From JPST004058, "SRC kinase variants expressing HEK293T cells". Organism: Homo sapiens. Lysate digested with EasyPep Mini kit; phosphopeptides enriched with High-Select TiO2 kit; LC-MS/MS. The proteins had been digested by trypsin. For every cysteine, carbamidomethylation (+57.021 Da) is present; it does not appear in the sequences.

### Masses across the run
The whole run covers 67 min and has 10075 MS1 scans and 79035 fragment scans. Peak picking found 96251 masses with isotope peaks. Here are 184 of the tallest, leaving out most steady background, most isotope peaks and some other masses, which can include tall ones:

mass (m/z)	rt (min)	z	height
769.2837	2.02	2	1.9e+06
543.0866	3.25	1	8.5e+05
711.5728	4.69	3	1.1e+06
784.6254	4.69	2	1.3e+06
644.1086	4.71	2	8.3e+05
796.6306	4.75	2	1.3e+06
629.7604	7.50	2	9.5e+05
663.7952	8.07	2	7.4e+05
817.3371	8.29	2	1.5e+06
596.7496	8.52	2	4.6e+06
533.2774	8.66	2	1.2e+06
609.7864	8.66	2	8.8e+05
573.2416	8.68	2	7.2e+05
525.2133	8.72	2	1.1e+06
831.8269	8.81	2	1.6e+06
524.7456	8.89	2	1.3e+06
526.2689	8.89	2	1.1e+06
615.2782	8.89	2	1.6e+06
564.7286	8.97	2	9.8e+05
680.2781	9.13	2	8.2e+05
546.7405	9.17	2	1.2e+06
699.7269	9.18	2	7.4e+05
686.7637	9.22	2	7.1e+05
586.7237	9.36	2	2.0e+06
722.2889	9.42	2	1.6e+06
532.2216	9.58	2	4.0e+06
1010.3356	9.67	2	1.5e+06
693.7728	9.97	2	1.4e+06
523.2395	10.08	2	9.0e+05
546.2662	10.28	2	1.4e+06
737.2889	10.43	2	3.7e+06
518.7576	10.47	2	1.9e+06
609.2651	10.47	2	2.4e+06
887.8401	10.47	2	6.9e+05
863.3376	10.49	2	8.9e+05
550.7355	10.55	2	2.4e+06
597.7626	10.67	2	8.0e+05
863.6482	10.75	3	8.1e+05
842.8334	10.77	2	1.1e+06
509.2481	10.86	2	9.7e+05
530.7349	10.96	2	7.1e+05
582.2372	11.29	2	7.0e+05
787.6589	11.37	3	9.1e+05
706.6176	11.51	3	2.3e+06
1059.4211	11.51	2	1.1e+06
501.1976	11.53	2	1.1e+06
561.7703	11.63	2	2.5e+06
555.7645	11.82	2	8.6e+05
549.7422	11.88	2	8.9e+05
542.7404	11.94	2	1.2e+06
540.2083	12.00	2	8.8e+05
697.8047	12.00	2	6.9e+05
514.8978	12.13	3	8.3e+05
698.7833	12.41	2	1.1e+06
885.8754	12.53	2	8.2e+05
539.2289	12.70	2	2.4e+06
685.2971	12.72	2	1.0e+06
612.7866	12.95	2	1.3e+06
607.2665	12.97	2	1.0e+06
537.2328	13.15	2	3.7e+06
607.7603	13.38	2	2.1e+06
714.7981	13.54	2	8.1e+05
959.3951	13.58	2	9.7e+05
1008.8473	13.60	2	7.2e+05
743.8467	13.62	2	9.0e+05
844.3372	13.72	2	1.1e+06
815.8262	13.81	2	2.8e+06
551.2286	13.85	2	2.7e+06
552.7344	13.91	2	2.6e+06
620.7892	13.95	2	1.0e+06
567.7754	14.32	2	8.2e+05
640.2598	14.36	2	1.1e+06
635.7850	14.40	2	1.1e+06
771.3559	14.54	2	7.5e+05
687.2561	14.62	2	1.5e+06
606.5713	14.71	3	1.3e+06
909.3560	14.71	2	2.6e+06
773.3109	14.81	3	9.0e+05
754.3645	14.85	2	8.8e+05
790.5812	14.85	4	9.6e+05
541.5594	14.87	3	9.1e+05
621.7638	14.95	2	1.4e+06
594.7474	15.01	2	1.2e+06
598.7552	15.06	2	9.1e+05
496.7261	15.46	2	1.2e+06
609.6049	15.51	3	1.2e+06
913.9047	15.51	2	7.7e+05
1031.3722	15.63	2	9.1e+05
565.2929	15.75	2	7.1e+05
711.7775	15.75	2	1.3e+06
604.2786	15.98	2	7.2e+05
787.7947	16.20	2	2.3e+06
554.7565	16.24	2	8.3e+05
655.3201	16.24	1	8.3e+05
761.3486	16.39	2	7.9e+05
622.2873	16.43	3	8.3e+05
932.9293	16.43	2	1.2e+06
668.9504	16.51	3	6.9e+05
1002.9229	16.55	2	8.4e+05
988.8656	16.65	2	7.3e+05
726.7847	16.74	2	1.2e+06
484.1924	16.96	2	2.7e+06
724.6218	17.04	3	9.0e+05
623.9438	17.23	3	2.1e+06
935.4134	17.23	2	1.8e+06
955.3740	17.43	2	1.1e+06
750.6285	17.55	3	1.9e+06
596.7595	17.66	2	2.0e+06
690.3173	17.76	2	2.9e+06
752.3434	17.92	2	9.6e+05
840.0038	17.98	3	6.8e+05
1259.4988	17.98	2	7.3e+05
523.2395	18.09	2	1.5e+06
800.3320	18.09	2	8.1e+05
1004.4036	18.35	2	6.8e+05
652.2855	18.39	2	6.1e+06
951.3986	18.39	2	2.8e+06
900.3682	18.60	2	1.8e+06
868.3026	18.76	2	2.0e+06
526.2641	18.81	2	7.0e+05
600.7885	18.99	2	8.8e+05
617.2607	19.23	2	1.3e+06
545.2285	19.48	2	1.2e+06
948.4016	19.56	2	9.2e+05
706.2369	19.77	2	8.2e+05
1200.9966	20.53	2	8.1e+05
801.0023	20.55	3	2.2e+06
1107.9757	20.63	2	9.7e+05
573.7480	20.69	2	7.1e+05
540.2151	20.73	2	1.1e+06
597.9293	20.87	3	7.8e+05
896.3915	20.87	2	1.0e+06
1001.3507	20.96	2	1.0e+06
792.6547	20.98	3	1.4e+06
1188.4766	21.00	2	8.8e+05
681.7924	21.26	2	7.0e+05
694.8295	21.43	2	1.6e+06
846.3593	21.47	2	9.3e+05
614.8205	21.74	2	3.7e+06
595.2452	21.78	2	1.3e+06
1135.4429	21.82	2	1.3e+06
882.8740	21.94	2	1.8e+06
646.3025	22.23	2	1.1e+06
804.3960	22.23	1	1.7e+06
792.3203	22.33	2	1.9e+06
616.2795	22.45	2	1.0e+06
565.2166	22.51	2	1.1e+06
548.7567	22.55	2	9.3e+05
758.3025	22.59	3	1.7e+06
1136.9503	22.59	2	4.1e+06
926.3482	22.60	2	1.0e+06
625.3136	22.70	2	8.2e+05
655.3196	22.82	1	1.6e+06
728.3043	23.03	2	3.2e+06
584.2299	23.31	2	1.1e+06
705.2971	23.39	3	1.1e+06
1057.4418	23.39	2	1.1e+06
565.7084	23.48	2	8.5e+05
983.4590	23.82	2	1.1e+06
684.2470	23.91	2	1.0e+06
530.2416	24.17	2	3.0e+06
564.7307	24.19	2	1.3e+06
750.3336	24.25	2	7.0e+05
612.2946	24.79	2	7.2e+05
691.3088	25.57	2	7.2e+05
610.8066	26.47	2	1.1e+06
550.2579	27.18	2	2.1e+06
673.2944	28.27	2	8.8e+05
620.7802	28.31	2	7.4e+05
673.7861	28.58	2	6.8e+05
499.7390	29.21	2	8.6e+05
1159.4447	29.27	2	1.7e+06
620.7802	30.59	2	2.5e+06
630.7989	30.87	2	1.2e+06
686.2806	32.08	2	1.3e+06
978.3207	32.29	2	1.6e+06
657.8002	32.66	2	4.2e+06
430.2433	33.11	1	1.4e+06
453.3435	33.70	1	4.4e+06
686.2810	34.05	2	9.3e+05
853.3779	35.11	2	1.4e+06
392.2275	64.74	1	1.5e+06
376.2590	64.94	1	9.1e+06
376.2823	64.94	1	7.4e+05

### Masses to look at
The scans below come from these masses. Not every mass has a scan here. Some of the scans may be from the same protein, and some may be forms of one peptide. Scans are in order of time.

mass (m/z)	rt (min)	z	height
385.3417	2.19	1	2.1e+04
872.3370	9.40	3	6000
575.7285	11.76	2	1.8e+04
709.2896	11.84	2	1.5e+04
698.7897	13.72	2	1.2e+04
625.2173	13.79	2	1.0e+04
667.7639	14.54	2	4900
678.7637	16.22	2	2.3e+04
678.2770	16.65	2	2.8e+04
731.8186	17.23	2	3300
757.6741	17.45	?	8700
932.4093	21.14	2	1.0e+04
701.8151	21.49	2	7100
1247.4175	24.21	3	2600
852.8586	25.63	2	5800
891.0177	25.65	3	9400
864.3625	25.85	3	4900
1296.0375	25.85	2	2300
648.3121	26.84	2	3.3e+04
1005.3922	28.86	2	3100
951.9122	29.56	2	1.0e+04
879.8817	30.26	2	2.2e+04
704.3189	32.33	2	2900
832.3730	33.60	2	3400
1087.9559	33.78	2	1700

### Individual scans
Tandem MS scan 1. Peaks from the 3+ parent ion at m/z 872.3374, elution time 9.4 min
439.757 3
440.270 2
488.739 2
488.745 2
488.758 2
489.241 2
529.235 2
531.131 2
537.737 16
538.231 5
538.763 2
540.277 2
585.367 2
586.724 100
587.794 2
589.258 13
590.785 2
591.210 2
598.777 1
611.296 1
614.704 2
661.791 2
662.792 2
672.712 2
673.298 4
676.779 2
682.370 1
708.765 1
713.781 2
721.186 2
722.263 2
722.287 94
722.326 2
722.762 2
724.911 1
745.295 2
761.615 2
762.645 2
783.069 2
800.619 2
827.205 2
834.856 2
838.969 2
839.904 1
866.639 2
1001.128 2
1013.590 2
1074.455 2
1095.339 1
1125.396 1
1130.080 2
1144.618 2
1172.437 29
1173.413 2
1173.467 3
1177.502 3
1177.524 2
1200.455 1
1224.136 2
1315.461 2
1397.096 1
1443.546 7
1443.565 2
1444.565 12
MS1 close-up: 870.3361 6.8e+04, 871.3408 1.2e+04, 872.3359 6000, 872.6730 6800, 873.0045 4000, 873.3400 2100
What each peak is:
| m/z | ion |
|---|---|
| 529.235 | b4+ |
| 672.712 | b11++ |
Call: NEERDSDTDS(ph)DPGHTSENWGER isolated at M+2 (very low) or NEERDSDTDSDPGHTS(ph)ENWGER isolated at M+2 (very low) or NEERDS(ph)DTDSDPGHTSENWGER isolated at M+2 (very low)
Too few site-determining ions to place the modification firmly.
Source protein: Ankyrin repeat domain-containing protein 12 (ANKRD12, Q6UB98), if the peptide is right

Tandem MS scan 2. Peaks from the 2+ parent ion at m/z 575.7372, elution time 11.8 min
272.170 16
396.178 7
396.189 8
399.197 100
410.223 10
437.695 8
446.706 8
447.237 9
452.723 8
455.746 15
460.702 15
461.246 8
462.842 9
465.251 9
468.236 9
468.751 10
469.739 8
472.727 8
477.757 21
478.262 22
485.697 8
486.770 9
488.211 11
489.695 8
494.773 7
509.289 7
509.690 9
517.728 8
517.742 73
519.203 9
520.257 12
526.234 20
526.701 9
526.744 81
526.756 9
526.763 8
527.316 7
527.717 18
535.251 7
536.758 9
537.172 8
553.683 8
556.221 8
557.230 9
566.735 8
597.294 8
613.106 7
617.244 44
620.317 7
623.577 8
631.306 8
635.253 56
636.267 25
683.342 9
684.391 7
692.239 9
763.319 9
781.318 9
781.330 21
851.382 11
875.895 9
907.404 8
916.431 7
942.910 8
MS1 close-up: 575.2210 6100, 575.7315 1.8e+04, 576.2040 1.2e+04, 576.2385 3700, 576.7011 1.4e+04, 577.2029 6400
What each peak is:
| m/z | ion |
|---|---|
| 272.170 | y2+ |
| 526.744 | precursor-H3PO4++ |
| 566.735 | precursor-H2O++ |
| 781.318 | b7-H3PO4+ |
Call: RS(ph)TSLSS(ph)PR (very low) or RSTSLS(ph)S(ph)PR (very low) or RSTS(ph)LSS(ph)PR (very low) or RST(ph)SLSS(ph)PR (very low)
Too few site-determining ions to place the modification firmly.
Source protein: E3 ubiquitin-protein ligase Topors (TOPORS, Q9NS56), if the peptide is right

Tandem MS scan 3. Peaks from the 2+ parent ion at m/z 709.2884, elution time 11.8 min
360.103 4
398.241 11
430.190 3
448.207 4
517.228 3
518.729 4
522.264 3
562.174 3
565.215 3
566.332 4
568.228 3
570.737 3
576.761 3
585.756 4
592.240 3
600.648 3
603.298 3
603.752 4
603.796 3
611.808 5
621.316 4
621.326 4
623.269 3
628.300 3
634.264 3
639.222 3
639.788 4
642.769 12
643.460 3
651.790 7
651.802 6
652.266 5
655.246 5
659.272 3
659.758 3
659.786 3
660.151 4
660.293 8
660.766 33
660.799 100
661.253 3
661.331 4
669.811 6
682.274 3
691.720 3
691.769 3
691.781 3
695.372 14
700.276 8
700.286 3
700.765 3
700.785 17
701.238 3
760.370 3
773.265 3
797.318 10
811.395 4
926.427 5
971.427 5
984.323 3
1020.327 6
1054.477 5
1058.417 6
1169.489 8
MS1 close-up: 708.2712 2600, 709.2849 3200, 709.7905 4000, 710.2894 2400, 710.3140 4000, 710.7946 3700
What each peak is:
| m/z | ion |
|---|---|
| 398.241 | b4+ |
| 518.729 | b10-H2O++ |
| 566.332 | b6+ |
| 634.264 | b12-NH3++ |
| 642.769 | b12++ |
| 695.372 | b7+ |
| 700.276 | precursor-H2O++ |
| 700.765 | precursor-NH3++ |
| 1020.327 | y9+ |
| 1054.477 | b10+ |
| 1169.489 | b11+ |
Call: KPATPAEDDEDDD (high)
Source protein: Elongation factor 1-delta (EEF1D, P29692)

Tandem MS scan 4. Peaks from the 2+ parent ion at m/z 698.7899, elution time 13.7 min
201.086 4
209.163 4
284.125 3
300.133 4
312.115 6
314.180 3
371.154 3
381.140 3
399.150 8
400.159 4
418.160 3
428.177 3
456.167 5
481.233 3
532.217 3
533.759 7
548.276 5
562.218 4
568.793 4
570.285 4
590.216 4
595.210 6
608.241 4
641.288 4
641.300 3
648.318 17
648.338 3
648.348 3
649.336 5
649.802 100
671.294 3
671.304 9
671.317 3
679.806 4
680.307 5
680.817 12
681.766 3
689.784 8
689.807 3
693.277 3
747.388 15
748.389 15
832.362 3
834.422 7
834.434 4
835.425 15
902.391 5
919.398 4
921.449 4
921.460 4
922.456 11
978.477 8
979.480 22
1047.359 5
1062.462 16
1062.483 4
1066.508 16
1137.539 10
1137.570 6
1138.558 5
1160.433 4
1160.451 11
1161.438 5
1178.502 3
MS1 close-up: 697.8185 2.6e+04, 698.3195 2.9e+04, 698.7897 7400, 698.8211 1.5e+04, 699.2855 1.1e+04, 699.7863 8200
What each peak is:
| m/z | ion |
|---|---|
| 648.348 | b7-H3PO4+ |
| 649.802 | precursor-H3PO4++ |
| 689.784 | precursor-H2O++ |
| 1047.359 | y9+ |
| 1062.462 | y10-H3PO4+ |
| 1160.433 | y10+ |
Call: HVLTGS(ph)ADNSCR (low) or HVLTGSADNS(ph)CR (very low) or HVLT(ph)GSADNSCR (very low)
Too few site-determining ions to place the modification firmly.
Source protein: Eukaryotic translation initiation factor 3 subunit I (EIF3I, Q13347)
Looks chimeric with: EEASGSSVTAEEAK/2 at m/z 697.82, with y6+ 648.318, y7+ 747.388, y8+ 834.422, b10+ 919.398, y9+ 921.449, y10+ 978.477

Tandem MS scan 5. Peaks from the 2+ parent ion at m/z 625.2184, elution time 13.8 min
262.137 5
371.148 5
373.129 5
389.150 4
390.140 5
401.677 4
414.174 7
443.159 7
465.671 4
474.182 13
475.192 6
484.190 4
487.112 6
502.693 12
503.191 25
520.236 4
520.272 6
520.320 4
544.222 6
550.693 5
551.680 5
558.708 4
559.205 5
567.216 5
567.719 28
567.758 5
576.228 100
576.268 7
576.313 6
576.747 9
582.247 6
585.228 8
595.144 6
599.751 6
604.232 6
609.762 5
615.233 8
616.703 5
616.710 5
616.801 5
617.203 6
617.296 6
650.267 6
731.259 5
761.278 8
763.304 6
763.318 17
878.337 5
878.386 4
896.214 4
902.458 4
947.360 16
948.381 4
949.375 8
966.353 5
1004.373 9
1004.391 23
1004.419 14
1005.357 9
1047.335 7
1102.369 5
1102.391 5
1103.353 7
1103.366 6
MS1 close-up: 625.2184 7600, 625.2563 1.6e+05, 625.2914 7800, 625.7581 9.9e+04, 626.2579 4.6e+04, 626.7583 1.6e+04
What each peak is:
| m/z | ion |
|---|---|
| 262.137 | y2+ |
| 389.150 | b4-H3PO4+ |
| 474.182 | y8-H3PO4++ |
| 502.693 | y9-H3PO4++ |
| 503.191 | b5-H3PO4+ |
| 551.680 | y9++ |
| 576.228 | precursor-H3PO4++ |
| 616.703 | precursor-NH3++ |
| 617.203 | precursor-NH3++ iso1 |
| 761.278 | b7-H3PO4+ |
| 763.304 | y6+ |
| 878.337 | y7+ |
| 947.360 | y8-H3PO4+ |
| 1004.373 | y9-H3PO4+ |
| 1005.357 | b9-H3PO4+ |
| 1102.369 | y9+ |
| 1103.366 | y9+ iso1 |
Call: FGS(ph)DNEEEDK (high)
Source protein: Elongation factor 1-delta (EEF1D, P29692)

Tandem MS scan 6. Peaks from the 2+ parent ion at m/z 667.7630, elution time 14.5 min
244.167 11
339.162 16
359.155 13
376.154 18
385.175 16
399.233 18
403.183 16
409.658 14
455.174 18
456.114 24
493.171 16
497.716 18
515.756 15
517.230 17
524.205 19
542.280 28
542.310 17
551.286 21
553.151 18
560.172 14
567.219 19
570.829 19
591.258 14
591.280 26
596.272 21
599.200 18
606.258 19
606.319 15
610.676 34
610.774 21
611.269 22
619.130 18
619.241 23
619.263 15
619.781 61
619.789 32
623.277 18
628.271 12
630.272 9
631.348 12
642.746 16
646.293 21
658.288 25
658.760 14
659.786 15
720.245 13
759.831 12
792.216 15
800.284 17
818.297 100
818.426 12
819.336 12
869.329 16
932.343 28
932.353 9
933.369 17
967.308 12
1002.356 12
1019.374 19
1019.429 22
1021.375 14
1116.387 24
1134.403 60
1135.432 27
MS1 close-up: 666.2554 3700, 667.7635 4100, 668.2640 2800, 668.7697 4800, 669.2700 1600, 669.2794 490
What each peak is:
| m/z | ion |
|---|---|
| 385.175 | b4-H2O+ |
| 403.183 | b4+ |
| 409.658 | y6++ |
| 517.230 | b5+ |
| 596.272 | b6-H2O+ |
| 658.760 | precursor-H2O++ |
| 800.284 | y6-H2O+ |
| 818.297 | y6+ |
| 932.343 | y7+ |
| 1002.356 | y8-NH3+ |
| 1019.374 | y8+ |
| 1116.387 | y9-H2O+ |
| 1134.403 | y9+ |
Call: SIDSNPY(ph)DTDK (fairly high)
Source protein: Vesicle-fusing ATPase (NSF, P46459)

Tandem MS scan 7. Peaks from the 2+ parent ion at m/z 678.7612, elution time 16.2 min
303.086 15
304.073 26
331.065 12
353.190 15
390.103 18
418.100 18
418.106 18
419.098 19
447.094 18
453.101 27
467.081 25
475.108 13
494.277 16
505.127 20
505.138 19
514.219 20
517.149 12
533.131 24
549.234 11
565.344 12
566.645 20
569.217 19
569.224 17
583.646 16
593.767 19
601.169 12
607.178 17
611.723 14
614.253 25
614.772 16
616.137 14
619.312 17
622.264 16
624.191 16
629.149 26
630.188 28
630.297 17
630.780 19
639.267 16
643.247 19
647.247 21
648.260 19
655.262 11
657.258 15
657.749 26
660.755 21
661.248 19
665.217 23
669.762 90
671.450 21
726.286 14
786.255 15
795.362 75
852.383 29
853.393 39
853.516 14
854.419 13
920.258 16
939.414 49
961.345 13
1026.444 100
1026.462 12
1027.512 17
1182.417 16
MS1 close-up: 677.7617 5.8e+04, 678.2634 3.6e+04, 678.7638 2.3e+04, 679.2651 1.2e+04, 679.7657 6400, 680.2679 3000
What each peak is:
| m/z | ion |
|---|---|
| 331.065 | b2+ |
| 390.103 | a3+ |
| 418.100 | b3+ |
| 494.277 | y4+ |
| 505.138 | b4+ |
| 601.169 | b6-H2O+ |
| 669.762 | precursor-H2O++ |
| 795.362 | y7+ |
| 852.383 | y8+ |
| 920.258 | b9+ |
| 939.414 | y9+ |
| 1026.444 | y10+ |
| 1182.417 | b11+ |
Call: SY(ph)SSGGEDGYVR (high)
Source protein: Eukaryotic translation initiation factor 3 subunit I (EIF3I, Q13347)

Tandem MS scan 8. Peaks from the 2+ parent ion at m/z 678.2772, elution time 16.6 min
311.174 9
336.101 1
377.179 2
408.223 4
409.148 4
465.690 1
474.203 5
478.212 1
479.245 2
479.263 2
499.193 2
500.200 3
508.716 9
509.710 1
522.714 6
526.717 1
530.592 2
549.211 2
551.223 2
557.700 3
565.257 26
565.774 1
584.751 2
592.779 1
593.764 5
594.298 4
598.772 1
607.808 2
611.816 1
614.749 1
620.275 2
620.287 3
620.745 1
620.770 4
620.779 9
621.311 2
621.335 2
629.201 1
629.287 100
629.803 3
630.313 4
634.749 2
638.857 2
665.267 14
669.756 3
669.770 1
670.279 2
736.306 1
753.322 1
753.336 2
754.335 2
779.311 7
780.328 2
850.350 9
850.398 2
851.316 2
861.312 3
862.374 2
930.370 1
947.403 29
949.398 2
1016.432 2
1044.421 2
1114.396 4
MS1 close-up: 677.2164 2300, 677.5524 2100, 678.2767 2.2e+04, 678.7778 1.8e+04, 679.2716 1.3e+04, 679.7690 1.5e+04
What each peak is:
| m/z | ion |
|---|---|
| 311.174 | b4-H3PO4+ |
| 377.179 | y3+ |
| 408.223 | b5-H3PO4+ |
| 409.148 | b4+ |
| 465.690 | y8-NH3++ |
| 474.203 | y8++ |
| 479.263 | b6-H3PO4+ |
| 508.716 | y9-H3PO4++ |
| 557.700 | y9++ |
| 565.257 | y10-H3PO4++ |
| 593.764 | y11-H3PO4++ |
| 629.287 | precursor-H3PO4++ |
| 665.267 | y5+ |
| 669.756 | precursor-NH3++ |
| 753.336 | b8-H3PO4+ |
| 779.311 | y6+ |
| 850.350 | y7+ |
| 851.316 | b8+ |
| 930.370 | y8-NH3+ |
| 947.403 | y8+ |
| 1016.432 | y9-H3PO4+ |
| 1114.396 | y9+ |
Call: AGLS(ph)PANCQSDR (high)
Source protein: Ribosome biogenesis protein BMS1 homolog (BMS1, Q14692)

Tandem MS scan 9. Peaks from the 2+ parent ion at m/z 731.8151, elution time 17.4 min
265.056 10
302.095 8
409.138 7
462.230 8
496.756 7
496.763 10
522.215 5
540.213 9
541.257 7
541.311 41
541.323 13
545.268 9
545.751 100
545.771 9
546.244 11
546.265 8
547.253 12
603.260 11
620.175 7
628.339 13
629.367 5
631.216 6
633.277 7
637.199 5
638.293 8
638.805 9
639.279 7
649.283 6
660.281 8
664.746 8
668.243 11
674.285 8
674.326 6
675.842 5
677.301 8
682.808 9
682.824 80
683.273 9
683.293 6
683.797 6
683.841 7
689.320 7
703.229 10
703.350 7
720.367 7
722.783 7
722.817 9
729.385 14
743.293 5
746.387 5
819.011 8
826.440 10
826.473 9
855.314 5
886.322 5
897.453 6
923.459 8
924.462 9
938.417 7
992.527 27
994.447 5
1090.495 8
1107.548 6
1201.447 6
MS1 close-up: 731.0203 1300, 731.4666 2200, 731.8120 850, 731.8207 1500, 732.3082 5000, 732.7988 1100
What each peak is:
| m/z | ion |
|---|---|
| 265.056 | internal-PS(ph) |
| 496.763 | y10-H3PO4++ |
| 541.311 | y5+ |
| 545.751 | y10++ |
| 603.260 | y11++ |
| 628.339 | y6+ |
| 637.199 | b6+ |
| 682.824 | precursor-H3PO4++ |
| 722.817 | precursor-H2O++ |
| 729.385 | y7+ |
| 826.440 | y8+ |
| 992.527 | y10-H3PO4+ |
| 1090.495 | y10+ |
| 1107.548 | y11-H3PO4+ |
Call: ADADPS(ph)PTSPPTAR (fairly high)
Source protein: Uridine-cytidine kinase-like 1 (UCKL1, Q9NWZ5)

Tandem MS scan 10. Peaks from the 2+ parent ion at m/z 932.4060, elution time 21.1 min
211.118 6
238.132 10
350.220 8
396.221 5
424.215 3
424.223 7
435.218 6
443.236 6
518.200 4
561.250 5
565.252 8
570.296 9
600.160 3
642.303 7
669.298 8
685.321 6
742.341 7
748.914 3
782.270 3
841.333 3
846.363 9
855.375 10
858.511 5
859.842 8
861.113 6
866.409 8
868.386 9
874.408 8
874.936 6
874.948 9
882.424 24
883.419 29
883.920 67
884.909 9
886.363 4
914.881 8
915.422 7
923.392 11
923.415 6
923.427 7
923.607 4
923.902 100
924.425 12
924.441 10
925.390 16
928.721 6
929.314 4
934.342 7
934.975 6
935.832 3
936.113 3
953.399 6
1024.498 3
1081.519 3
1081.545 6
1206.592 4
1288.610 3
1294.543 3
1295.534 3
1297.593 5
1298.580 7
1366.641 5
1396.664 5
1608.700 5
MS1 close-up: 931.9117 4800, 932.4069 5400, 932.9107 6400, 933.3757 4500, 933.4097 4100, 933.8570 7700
What each peak is:
| m/z | ion |
|---|---|
| 424.223 | b4-NH3+ |
| 435.218 | y4+ |
| 570.296 | b5+ |
| 685.321 | b6+ |
| 742.341 | y7-H3PO4+ |
| 868.386 | y15++ |
| 883.419 | precursor-H3PO4++ |
| 923.415 | precursor-H2O++ |
| 923.902 | precursor-NH3++ |
| 953.399 | y8+ |
| 1024.498 | b9+ |
| 1081.519 | y10-H3PO4+ |
| 1294.543 | y11+ |
| 1396.664 | y13-H3PO4+ |
Call: QQIAEDPELTHS(ph)SSNK (low) or QQIAEDPELT(ph)HSSSNK (very low) or QQIAEDPELTHSSS(ph)NK (very low) or QQIAEDPELTHSS(ph)SNK (very low)
Too few site-determining ions to place the modification firmly.
Source protein: Ras-related protein Rab-23 (RAB23, Q9ULC3)

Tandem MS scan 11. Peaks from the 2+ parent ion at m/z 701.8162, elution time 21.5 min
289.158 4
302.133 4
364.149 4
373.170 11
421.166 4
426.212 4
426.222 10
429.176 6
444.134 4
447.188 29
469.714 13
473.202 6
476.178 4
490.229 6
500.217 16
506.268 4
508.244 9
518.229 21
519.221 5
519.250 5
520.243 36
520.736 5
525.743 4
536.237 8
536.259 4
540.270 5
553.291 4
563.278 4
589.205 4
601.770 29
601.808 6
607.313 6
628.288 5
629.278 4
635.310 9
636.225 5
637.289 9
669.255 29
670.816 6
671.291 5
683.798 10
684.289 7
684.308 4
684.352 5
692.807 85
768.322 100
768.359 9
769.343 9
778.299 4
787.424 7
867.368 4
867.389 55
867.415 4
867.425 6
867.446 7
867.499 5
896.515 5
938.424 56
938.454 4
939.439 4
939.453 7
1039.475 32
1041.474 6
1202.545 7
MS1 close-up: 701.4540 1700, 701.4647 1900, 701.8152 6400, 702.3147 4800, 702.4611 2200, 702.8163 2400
What each peak is:
| m/z | ion |
|---|---|
| 289.158 | y2+ |
| 364.149 | b3+ |
| 426.222 | y3+ |
| 447.188 | b4-H2O+ |
| 469.714 | y7++ |
| 508.244 | a5+ |
| 518.229 | b5-H2O+ |
| 520.243 | y8++ |
| 536.237 | b5+ |
| 601.770 | y9++ |
| 607.313 | a6+ |
| 628.288 | y10-H2O++ |
| 635.310 | b6+ |
| 637.289 | y10++ |
| 669.255 | y4+ |
| 692.807 | precursor-H2O++ |
| 768.322 | y5+ |
| 867.389 | y6+ |
| 938.424 | y7+ |
| 1039.475 | y8+ |
| 1202.545 | y9+ |
Call: EAYTAVVY(ph)HNR (high)
Source protein: Dedicator of cytokinesis protein 7 (DOCK7, Q96N67)

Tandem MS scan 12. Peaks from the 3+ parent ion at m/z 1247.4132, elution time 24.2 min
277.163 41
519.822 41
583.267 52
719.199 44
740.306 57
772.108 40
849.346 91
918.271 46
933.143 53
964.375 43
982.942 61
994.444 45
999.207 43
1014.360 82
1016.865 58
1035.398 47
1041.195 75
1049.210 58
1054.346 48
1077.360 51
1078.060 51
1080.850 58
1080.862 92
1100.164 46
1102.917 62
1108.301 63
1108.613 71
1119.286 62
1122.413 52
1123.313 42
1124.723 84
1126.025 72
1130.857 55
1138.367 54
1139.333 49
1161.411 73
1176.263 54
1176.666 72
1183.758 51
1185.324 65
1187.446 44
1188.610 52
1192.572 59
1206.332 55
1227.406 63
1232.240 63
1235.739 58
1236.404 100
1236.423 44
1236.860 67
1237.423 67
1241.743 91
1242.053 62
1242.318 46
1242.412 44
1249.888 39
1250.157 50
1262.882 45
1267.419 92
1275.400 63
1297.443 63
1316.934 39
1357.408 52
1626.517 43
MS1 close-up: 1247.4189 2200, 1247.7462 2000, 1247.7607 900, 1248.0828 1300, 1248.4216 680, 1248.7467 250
What each peak is: nothing assigned
Call: no confident match

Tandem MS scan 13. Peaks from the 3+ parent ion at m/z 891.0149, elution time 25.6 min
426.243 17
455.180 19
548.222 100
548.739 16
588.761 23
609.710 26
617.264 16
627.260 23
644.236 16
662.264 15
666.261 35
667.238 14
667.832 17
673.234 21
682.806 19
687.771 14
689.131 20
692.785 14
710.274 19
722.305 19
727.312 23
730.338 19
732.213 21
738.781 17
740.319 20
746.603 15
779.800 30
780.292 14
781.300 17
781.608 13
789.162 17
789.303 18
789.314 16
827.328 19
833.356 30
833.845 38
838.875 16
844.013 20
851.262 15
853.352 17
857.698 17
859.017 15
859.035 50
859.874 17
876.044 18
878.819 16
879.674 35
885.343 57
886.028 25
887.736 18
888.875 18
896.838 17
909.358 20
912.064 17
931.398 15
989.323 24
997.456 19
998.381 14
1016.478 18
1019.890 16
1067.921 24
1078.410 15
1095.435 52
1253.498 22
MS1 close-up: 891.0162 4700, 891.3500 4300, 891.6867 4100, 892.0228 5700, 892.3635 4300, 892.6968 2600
What each peak is:
| m/z | ion |
|---|---|
| 426.243 | b4-H3PO4+ |
| 548.222 | y9++ |
| 609.710 | b10++ |
| 617.264 | b11-H3PO4++ |
| 627.260 | y11++ |
| 662.264 | y12-NH3++ |
| 666.261 | b11++ |
| 727.312 | y13++ |
| 730.338 | y6+ |
| 779.800 | b14-H2O++ |
| 780.292 | b14-NH3++ |
| 833.356 | y15++ |
| 838.875 | b16-H3PO4++ |
| 885.343 | precursor-NH3+++ |
| 989.323 | b8-NH3+ |
| 997.456 | y9-H3PO4+ |
| 998.381 | y8+ |
| 1019.890 | b18++ |
| 1078.410 | y9-NH3+ |
| 1095.435 | y9+ |
| 1253.498 | y11+ |
Call: S(ph)RSLSNS(ph)NPDISGTPTS(ph)PDDEVR (very low) or S(ph)RSLS(ph)NSNPDISGTPTS(ph)PDDEVR (very low) or SRS(ph)LSNS(ph)NPDISGTPTS(ph)PDDEVR (very low) or SRSLS(ph)NS(ph)NPDISGTPTS(ph)PDDEVR (very low)
Too few site-determining ions to place the modification firmly.
Source protein: Dedicator of cytokinesis protein 7 (DOCK7, Q96N67), if the peptide is right

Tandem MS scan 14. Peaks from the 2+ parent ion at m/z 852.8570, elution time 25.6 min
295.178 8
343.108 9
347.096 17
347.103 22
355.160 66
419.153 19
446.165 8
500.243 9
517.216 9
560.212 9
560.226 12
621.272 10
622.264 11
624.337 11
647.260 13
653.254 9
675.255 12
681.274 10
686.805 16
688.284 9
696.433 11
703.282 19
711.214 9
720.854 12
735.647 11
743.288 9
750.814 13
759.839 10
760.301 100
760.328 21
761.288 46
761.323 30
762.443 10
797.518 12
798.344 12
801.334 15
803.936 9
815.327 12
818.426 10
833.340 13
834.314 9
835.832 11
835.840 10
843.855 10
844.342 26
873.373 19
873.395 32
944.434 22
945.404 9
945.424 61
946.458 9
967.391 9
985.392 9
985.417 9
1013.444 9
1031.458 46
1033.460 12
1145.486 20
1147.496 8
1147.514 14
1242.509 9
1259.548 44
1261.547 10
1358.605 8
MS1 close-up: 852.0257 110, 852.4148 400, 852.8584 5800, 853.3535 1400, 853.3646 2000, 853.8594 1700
What each peak is:
| m/z | ion |
|---|---|
| 347.103 | b3+ |
| 446.165 | b4+ |
| 517.216 | y3+ |
| 560.212 | b5+ |
| 621.272 | y11-H2O++ |
| 703.282 | y5+ |
| 743.288 | b7-H2O+ |
| 750.814 | y13-H2O++ |
| 760.301 | y6+ |
| 761.288 | b7+ |
| 843.855 | precursor-H2O++ |
| 844.342 | precursor-NH3++ |
| 873.395 | y7+ |
| 944.434 | y8+ |
| 945.404 | b9+ |
| 985.392 | b10-NH3+ |
| 1013.444 | y9-H2O+ |
| 1031.458 | y9+ |
| 1145.486 | y10+ |
| 1242.509 | y11-NH3+ |
| 1259.548 | y11+ |
| 1358.605 | y12+ |
Call: DACVNNSALGGEVY(ph)R (high)
Source protein: Protein Spindly (SPDL1, Q96EA4)

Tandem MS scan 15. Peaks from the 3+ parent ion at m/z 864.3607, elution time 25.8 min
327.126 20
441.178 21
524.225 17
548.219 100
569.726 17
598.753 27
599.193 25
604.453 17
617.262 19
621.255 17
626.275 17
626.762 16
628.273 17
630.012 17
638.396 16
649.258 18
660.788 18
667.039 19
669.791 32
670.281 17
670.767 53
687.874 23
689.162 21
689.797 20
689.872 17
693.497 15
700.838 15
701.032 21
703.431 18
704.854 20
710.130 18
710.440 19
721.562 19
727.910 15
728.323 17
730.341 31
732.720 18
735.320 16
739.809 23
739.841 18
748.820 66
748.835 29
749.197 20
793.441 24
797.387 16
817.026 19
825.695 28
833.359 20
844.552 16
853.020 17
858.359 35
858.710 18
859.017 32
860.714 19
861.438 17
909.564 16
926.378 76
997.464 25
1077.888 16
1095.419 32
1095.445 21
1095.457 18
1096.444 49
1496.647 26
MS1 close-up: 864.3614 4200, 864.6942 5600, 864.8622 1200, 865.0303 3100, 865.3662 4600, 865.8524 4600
What each peak is:
| m/z | ion |
|---|---|
| 524.225 | b4+ |
| 548.219 | y9++ |
| 569.726 | b10++ |
| 598.753 | y10++ |
| 617.262 | b11-H2O++ |
| 626.275 | b11++ |
| 660.788 | b12-H2O++ |
| 669.791 | b12++ |
| 689.797 | b13-NH3++ |
| 730.341 | y6+ |
| 748.820 | b14++ |
| 833.359 | y15++ |
| 858.359 | precursor-H2O+++ |
| 926.378 | b8+ |
| 997.464 | y9-H3PO4+ |
| 1095.445 | y9+ |
| 1496.647 | b14+ |
Call: S(ph)RSLSNSNPDISGTPTS(ph)PDDEVR (low) or SRS(ph)LSNSNPDISGTPTS(ph)PDDEVR (very low) or SRSLS(ph)NSNPDISGTPTS(ph)PDDEVR (very low) or SRSLSNS(ph)NPDISGTPTS(ph)PDDEVR (very low)
Too few site-determining ions to place the modification firmly.
Source protein: Dedicator of cytokinesis protein 7 (DOCK7, Q96N67)

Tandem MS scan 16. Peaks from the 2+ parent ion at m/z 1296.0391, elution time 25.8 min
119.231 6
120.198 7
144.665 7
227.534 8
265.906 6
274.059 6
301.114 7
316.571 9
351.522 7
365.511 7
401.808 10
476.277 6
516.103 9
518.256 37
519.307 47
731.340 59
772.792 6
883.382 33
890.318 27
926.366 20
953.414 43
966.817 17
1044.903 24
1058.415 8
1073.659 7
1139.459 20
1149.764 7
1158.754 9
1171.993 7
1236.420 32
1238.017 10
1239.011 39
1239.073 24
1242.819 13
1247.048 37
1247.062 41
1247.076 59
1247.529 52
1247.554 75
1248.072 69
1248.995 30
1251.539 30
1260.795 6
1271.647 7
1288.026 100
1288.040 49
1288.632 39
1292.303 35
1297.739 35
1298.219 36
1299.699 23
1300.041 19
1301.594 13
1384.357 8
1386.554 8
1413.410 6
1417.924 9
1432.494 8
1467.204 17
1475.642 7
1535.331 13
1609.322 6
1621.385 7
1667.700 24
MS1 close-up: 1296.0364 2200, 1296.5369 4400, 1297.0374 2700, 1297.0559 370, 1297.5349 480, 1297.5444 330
What each peak is:
| m/z | ion |
|---|---|
| 518.256 | y4+ |
| 926.366 | b8+ |
| 1247.048 | precursor-H3PO4++ |
| 1251.539 | b11+ |
Call: S(ph)RSLSNSNPDISGTPTS(ph)PDDEVR (very low) or S(ph)RSLSNSNPDISGT(ph)PTSPDDEVR (very low) or S(ph)RSLSNSNPDIS(ph)GTPTSPDDEVR (very low)
Too few site-determining ions to place the modification firmly.
Source protein: Dedicator of cytokinesis protein 7 (DOCK7, Q96N67), if the peptide is right

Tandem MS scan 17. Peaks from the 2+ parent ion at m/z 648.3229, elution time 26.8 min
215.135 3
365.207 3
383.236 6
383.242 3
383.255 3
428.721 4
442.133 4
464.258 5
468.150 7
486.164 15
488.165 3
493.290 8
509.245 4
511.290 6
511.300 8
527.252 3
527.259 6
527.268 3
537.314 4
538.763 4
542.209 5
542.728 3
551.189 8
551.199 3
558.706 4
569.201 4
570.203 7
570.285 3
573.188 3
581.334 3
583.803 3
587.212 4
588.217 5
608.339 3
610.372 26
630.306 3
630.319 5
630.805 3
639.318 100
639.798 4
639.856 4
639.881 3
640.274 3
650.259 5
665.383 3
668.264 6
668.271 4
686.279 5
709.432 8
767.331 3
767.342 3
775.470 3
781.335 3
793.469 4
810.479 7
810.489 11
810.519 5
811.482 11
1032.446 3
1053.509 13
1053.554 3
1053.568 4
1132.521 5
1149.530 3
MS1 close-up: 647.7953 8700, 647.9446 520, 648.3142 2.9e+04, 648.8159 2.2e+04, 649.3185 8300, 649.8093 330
What each peak is:
| m/z | ion |
|---|---|
| 215.135 | a2+ |
| 383.242 | y3+ |
| 464.258 | internal-VVQH |
| 468.150 | b3-H2O+ |
| 486.164 | b3+ |
| 493.290 | y4-H2O+ |
| 511.300 | y4+ |
| 527.259 | y8++ |
| 569.201 | b4-H2O+ |
| 583.803 | y9++ |
| 587.212 | b4+ |
| 610.372 | y5+ |
| 639.318 | precursor-H2O++ |
| 639.798 | precursor-NH3++ |
| 668.271 | b5-H2O+ |
| 686.279 | b5+ |
| 709.432 | y6+ |
| 767.342 | b6-H2O+ |
| 793.469 | y7-NH3+ |
| 810.479 | y7+ |
| 1032.446 | b8-H2O+ |
| 1053.509 | y8+ |
| 1132.521 | b9-NH3+ |
| 1149.530 | b9+ |
Call: ELY(ph)TVVQHVK (high)
Source protein: Wings apart-like protein homolog (WAPL, Q7Z5K2)

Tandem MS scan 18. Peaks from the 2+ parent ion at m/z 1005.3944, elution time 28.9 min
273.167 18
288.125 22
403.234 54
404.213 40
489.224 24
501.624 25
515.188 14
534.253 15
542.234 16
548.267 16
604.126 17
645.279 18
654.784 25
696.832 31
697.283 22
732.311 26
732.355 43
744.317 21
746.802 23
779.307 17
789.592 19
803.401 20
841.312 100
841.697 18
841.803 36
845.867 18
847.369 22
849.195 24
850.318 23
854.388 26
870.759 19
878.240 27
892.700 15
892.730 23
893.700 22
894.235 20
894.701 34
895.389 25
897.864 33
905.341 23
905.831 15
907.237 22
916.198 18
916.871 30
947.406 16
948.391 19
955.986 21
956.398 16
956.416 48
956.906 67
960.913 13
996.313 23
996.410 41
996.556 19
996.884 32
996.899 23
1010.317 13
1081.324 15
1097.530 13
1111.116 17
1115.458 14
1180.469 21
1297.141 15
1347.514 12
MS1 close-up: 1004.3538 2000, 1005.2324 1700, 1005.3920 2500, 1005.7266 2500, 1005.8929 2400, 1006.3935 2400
What each peak is:
| m/z | ion |
|---|---|
| 489.224 | b5+ |
| 534.253 | y4+ |
| 645.279 | b7-H2O+ |
| 732.311 | b8-H3PO4+ |
| 732.355 | y6+ |
| 905.341 | y16++ |
| 956.398 | precursor-H3PO4++ |
| 996.884 | precursor-NH3++ |
| 1180.469 | y10+ |
| 1347.514 | y11+ |
Call: SLNSSSSS(ph)PPSS(ph)PTMMPR (very low) or SLNSSSS(ph)SPPSS(ph)PTMMPR (very low) or SLNSSSSS(ph)PPS(ph)SPTMMPR (very low) or SLNSSSS(ph)SPPS(ph)SPTMMPR (very low)
Too few site-determining ions to place the modification firmly.
Source protein: Mitogen-activated protein kinase kinase kinase 21 (MAP3K21, Q5TCX8), if the peptide is right

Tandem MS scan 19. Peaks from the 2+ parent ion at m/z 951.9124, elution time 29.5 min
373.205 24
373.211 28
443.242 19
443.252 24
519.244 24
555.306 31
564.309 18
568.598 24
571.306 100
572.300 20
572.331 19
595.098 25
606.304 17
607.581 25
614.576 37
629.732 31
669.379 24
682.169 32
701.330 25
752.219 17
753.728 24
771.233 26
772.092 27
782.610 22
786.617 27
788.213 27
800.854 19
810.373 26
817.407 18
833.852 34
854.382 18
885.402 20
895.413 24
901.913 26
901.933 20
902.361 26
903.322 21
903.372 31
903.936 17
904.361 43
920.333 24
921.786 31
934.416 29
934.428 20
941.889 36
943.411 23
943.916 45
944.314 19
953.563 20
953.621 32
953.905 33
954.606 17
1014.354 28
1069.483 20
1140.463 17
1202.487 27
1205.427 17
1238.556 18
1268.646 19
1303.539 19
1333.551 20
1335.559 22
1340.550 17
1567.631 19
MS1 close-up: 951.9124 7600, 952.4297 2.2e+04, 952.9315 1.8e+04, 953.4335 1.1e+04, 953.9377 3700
What each peak is:
| m/z | ion |
|---|---|
| 701.330 | b6+ |
| 833.852 | y14++ |
| 885.402 | b8+ |
| 902.361 | y15++ |
| 943.411 | precursor-NH3++ |
| 943.916 | precursor-NH3++ iso1 |
| 1202.487 | y10+ |
| 1303.539 | y11+ |
Call: VHTDFTPSPY(ph)DTDSLK (medium) or VHTDFTPSPYDTDS(ph)LK (very low) or VHTDFTPSPYDT(ph)DSLK (very low)
Too few site-determining ions to place the modification firmly.
Source protein: SAM domain-containing protein SAMSN-1 (SAMSN1, Q9NSI8) (or a close relative)

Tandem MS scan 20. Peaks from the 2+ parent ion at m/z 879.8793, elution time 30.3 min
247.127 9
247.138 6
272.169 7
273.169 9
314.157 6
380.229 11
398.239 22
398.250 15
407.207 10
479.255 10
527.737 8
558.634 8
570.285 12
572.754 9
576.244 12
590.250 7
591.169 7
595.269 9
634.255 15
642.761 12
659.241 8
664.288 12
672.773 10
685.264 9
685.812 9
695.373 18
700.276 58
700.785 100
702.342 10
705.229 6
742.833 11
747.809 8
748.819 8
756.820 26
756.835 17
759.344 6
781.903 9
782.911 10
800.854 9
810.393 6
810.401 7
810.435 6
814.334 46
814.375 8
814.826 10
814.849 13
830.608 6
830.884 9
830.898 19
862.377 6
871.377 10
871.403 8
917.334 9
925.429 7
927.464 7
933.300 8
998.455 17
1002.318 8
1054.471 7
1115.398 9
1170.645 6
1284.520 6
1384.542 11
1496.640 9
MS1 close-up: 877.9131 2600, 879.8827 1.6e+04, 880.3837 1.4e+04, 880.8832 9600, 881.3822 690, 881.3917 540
Against scan 3, the neutral mass is about 341.18 Da heavier. The peaks in common include scan 3's b4+, b7+, b10+ and b12++.
What each peak is:
| m/z | ion |
|---|---|
| 247.127 | y2+ |
| 380.229 | b4-H2O+ |
| 398.239 | b4+ |
| 527.737 | b10++ |
| 576.244 | b11-H2O++ |
| 634.255 | b12-NH3++ |
| 642.761 | b12++ |
| 695.373 | b7+ |
| 700.276 | b13++ |
| 747.809 | b14-H2O++ |
| 756.820 | b14++ |
| 810.401 | b8+ |
| 814.334 | b15++ |
| 871.377 | precursor-NH3++ |
| 925.429 | b9+ |
| 1054.471 | b10+ |
| 1284.520 | b12+ |
Call: KPATPAEDDEDDDIDL (high)
Source protein: Elongation factor 1-delta (EEF1D, P29692)

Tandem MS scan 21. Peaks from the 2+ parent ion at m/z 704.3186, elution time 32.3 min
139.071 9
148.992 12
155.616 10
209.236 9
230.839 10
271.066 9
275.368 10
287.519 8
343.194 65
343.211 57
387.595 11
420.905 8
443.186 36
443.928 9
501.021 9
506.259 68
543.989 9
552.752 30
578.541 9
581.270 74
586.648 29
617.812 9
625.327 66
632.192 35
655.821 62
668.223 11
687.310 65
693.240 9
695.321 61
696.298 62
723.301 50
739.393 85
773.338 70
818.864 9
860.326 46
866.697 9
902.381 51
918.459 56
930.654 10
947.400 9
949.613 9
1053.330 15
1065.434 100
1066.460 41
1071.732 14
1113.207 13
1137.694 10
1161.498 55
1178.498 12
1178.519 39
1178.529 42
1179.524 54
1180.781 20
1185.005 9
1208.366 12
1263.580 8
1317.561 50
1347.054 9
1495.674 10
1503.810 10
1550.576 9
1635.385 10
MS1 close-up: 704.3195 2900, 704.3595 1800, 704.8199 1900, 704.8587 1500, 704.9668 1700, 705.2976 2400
What each peak is:
| m/z | ion |
|---|---|
| 343.194 | b3+ |
| 443.186 | y6-NH3++ |
| 506.259 | b4+ |
| 695.321 | precursor-H2O++ |
| 773.338 | y5+ |
| 860.326 | b6-H2O+ |
| 902.381 | y6+ |
| 1065.434 | y7+ |
| 1161.498 | y8-NH3+ |
| 1178.529 | y8+ |
| 1179.524 | y8+ iso1 |
Call: TQLYEY(ph)LQNR (fairly high)
Source protein: Nucleolar protein 58 (NOP58, Q9Y2X3)

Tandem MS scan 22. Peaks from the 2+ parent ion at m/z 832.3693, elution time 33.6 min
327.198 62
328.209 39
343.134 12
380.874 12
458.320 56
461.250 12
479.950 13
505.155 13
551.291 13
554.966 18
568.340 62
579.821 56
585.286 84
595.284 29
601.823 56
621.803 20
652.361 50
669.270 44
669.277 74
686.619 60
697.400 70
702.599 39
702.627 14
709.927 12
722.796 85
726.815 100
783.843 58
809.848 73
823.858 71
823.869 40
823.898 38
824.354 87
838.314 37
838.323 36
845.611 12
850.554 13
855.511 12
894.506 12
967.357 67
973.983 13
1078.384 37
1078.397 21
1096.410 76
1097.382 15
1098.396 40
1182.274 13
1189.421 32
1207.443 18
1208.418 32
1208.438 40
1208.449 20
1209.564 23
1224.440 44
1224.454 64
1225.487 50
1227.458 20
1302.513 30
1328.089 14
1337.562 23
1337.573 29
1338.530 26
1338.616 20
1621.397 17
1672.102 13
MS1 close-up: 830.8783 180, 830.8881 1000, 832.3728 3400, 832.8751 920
What each peak is:
| m/z | ion |
|---|---|
| 327.198 | b3+ |
| 568.340 | b5+ |
| 595.284 | y4+ |
| 669.277 | y9++ |
| 697.400 | b6+ |
| 823.858 | precursor-NH3++ |
| 824.354 | precursor-NH3++ iso1 |
| 838.314 | y5+ |
| 967.357 | y6+ |
| 1078.384 | y7-H2O+ |
| 1096.410 | y7+ |
| 1207.443 | y8-NH3+ |
| 1208.449 | y8-NH3+ iso1 |
| 1224.454 | y8+ |
| 1337.562 | y9+ |
Call: VNIIQEEY(ph)QEYR (high)
Source protein: DIS3-like exonuclease 1 (DIS3L, Q8TF46)

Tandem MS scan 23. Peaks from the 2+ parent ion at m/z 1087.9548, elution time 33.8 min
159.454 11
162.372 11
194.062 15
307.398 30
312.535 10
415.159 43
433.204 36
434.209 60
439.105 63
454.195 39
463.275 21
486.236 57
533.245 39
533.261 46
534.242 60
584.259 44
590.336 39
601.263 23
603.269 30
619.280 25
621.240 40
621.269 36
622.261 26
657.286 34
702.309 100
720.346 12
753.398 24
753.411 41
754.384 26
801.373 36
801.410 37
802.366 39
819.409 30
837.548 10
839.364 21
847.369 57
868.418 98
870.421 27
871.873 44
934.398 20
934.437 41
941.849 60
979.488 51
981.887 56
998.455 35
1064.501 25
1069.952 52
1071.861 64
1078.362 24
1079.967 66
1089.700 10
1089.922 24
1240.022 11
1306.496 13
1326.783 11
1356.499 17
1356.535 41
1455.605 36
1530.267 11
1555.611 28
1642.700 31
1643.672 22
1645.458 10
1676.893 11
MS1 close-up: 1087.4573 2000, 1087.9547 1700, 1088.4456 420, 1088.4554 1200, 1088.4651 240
What each peak is:
| m/z | ion |
|---|---|
| 415.159 | b4-H2O+ |
| 590.336 | y5+ |
| 601.263 | b6-H2O+ |
| 619.280 | b6+ |
| 702.309 | b7-H2O+ |
| 753.398 | y6+ |
| 801.373 | b8-H2O+ |
| 819.409 | b8+ |
| 868.418 | y7+ |
| 934.437 | b9+ |
| 1306.496 | b11+ |
| 1555.611 | y12+ |
| 1642.700 | y13+ |
Call: VDSMVSTVDY(ph)EDYQSVTR isolated at M+1 (low)
Source protein: Serine/threonine-protein kinase ATR (ATR, Q13535), if the peptide is right

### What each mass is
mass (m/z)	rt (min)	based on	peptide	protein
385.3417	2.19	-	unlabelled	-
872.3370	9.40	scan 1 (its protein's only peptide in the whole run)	NEERDSDTDS(ph)DPGHTSENWGER isolated at M+2 (only a guess)	ANKRD12, if the peptide is right (rests on one peptide)
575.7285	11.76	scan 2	RS(ph)TSLSS(ph)PR (only a guess)	TOPORS, if the peptide is right
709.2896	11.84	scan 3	KPATPAEDDEDDD	EEF1D
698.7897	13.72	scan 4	HVLTGS(ph)ADNSCR (site uncertain)	EIF3I
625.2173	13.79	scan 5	FGS(ph)DNEEEDK	EEF1D
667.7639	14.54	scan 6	SIDSNPY(ph)DTDK	NSF
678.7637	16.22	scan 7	SY(ph)SSGGEDGYVR	EIF3I
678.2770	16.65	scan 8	AGLS(ph)PANCQSDR	BMS1
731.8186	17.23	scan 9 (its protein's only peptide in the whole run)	ADADPS(ph)PTSPPTAR	UCKL1 (rests on one peptide)
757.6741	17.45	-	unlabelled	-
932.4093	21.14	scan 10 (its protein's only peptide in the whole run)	QQIAEDPELTHS(ph)SSNK (site uncertain)	RAB23 (rests on one peptide)
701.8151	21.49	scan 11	EAYTAVVY(ph)HNR	DOCK7
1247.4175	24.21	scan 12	unlabelled	-
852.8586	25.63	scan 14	DACVNNSALGGEVY(ph)R	SPDL1
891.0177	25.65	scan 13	S(ph)RSLSNS(ph)NPDISGTPTS(ph)PDDEVR (only a guess)	DOCK7, if the peptide is right
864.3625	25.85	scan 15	S(ph)RSLSNSNPDISGTPTS(ph)PDDEVR (site uncertain)	DOCK7
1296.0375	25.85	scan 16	S(ph)RSLSNSNPDISGTPTS(ph)PDDEVR (only a guess)	DOCK7, if the peptide is right
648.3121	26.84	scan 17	ELY(ph)TVVQHVK	WAPL
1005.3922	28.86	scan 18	SLNSSSSS(ph)PPSS(ph)PTMMPR (only a guess)	MAP3K21, if the peptide is right
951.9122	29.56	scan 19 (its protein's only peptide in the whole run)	VHTDFTPSPY(ph)DTDSLK (site uncertain)	SAMSN1 (or a close relative) (rests on one peptide)
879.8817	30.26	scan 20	KPATPAEDDEDDDIDL	EEF1D
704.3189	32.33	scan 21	TQLYEY(ph)LQNR	NOP58
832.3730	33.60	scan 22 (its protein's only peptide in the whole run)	VNIIQEEY(ph)QEYR	DIS3L (rests on one peptide)
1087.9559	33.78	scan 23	VDSMVSTVDY(ph)EDYQSVTR isolated at M+1 (uncertain)	ATR, if the peptide is right

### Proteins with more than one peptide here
- Scans 3, 5 and 20: 3 peptides of Elongation factor 1-delta (EEF1D, P29692). These scans cover residues 144-169 of its 281 residues.
- Scans 4 and 7: 2 peptides of Eukaryotic translation initiation factor 3 subunit I (EIF3I, Q13347). These scans cover residues 66-77 and 299-310 of its 325 residues.
- Scans 11 and 15: 2 peptides of Dedicator of cytokinesis protein 7 (DOCK7, Q96N67). These scans cover residues 614-624 and 894-916 of its 2140 residues. Scans 13 and 16 may belong here too.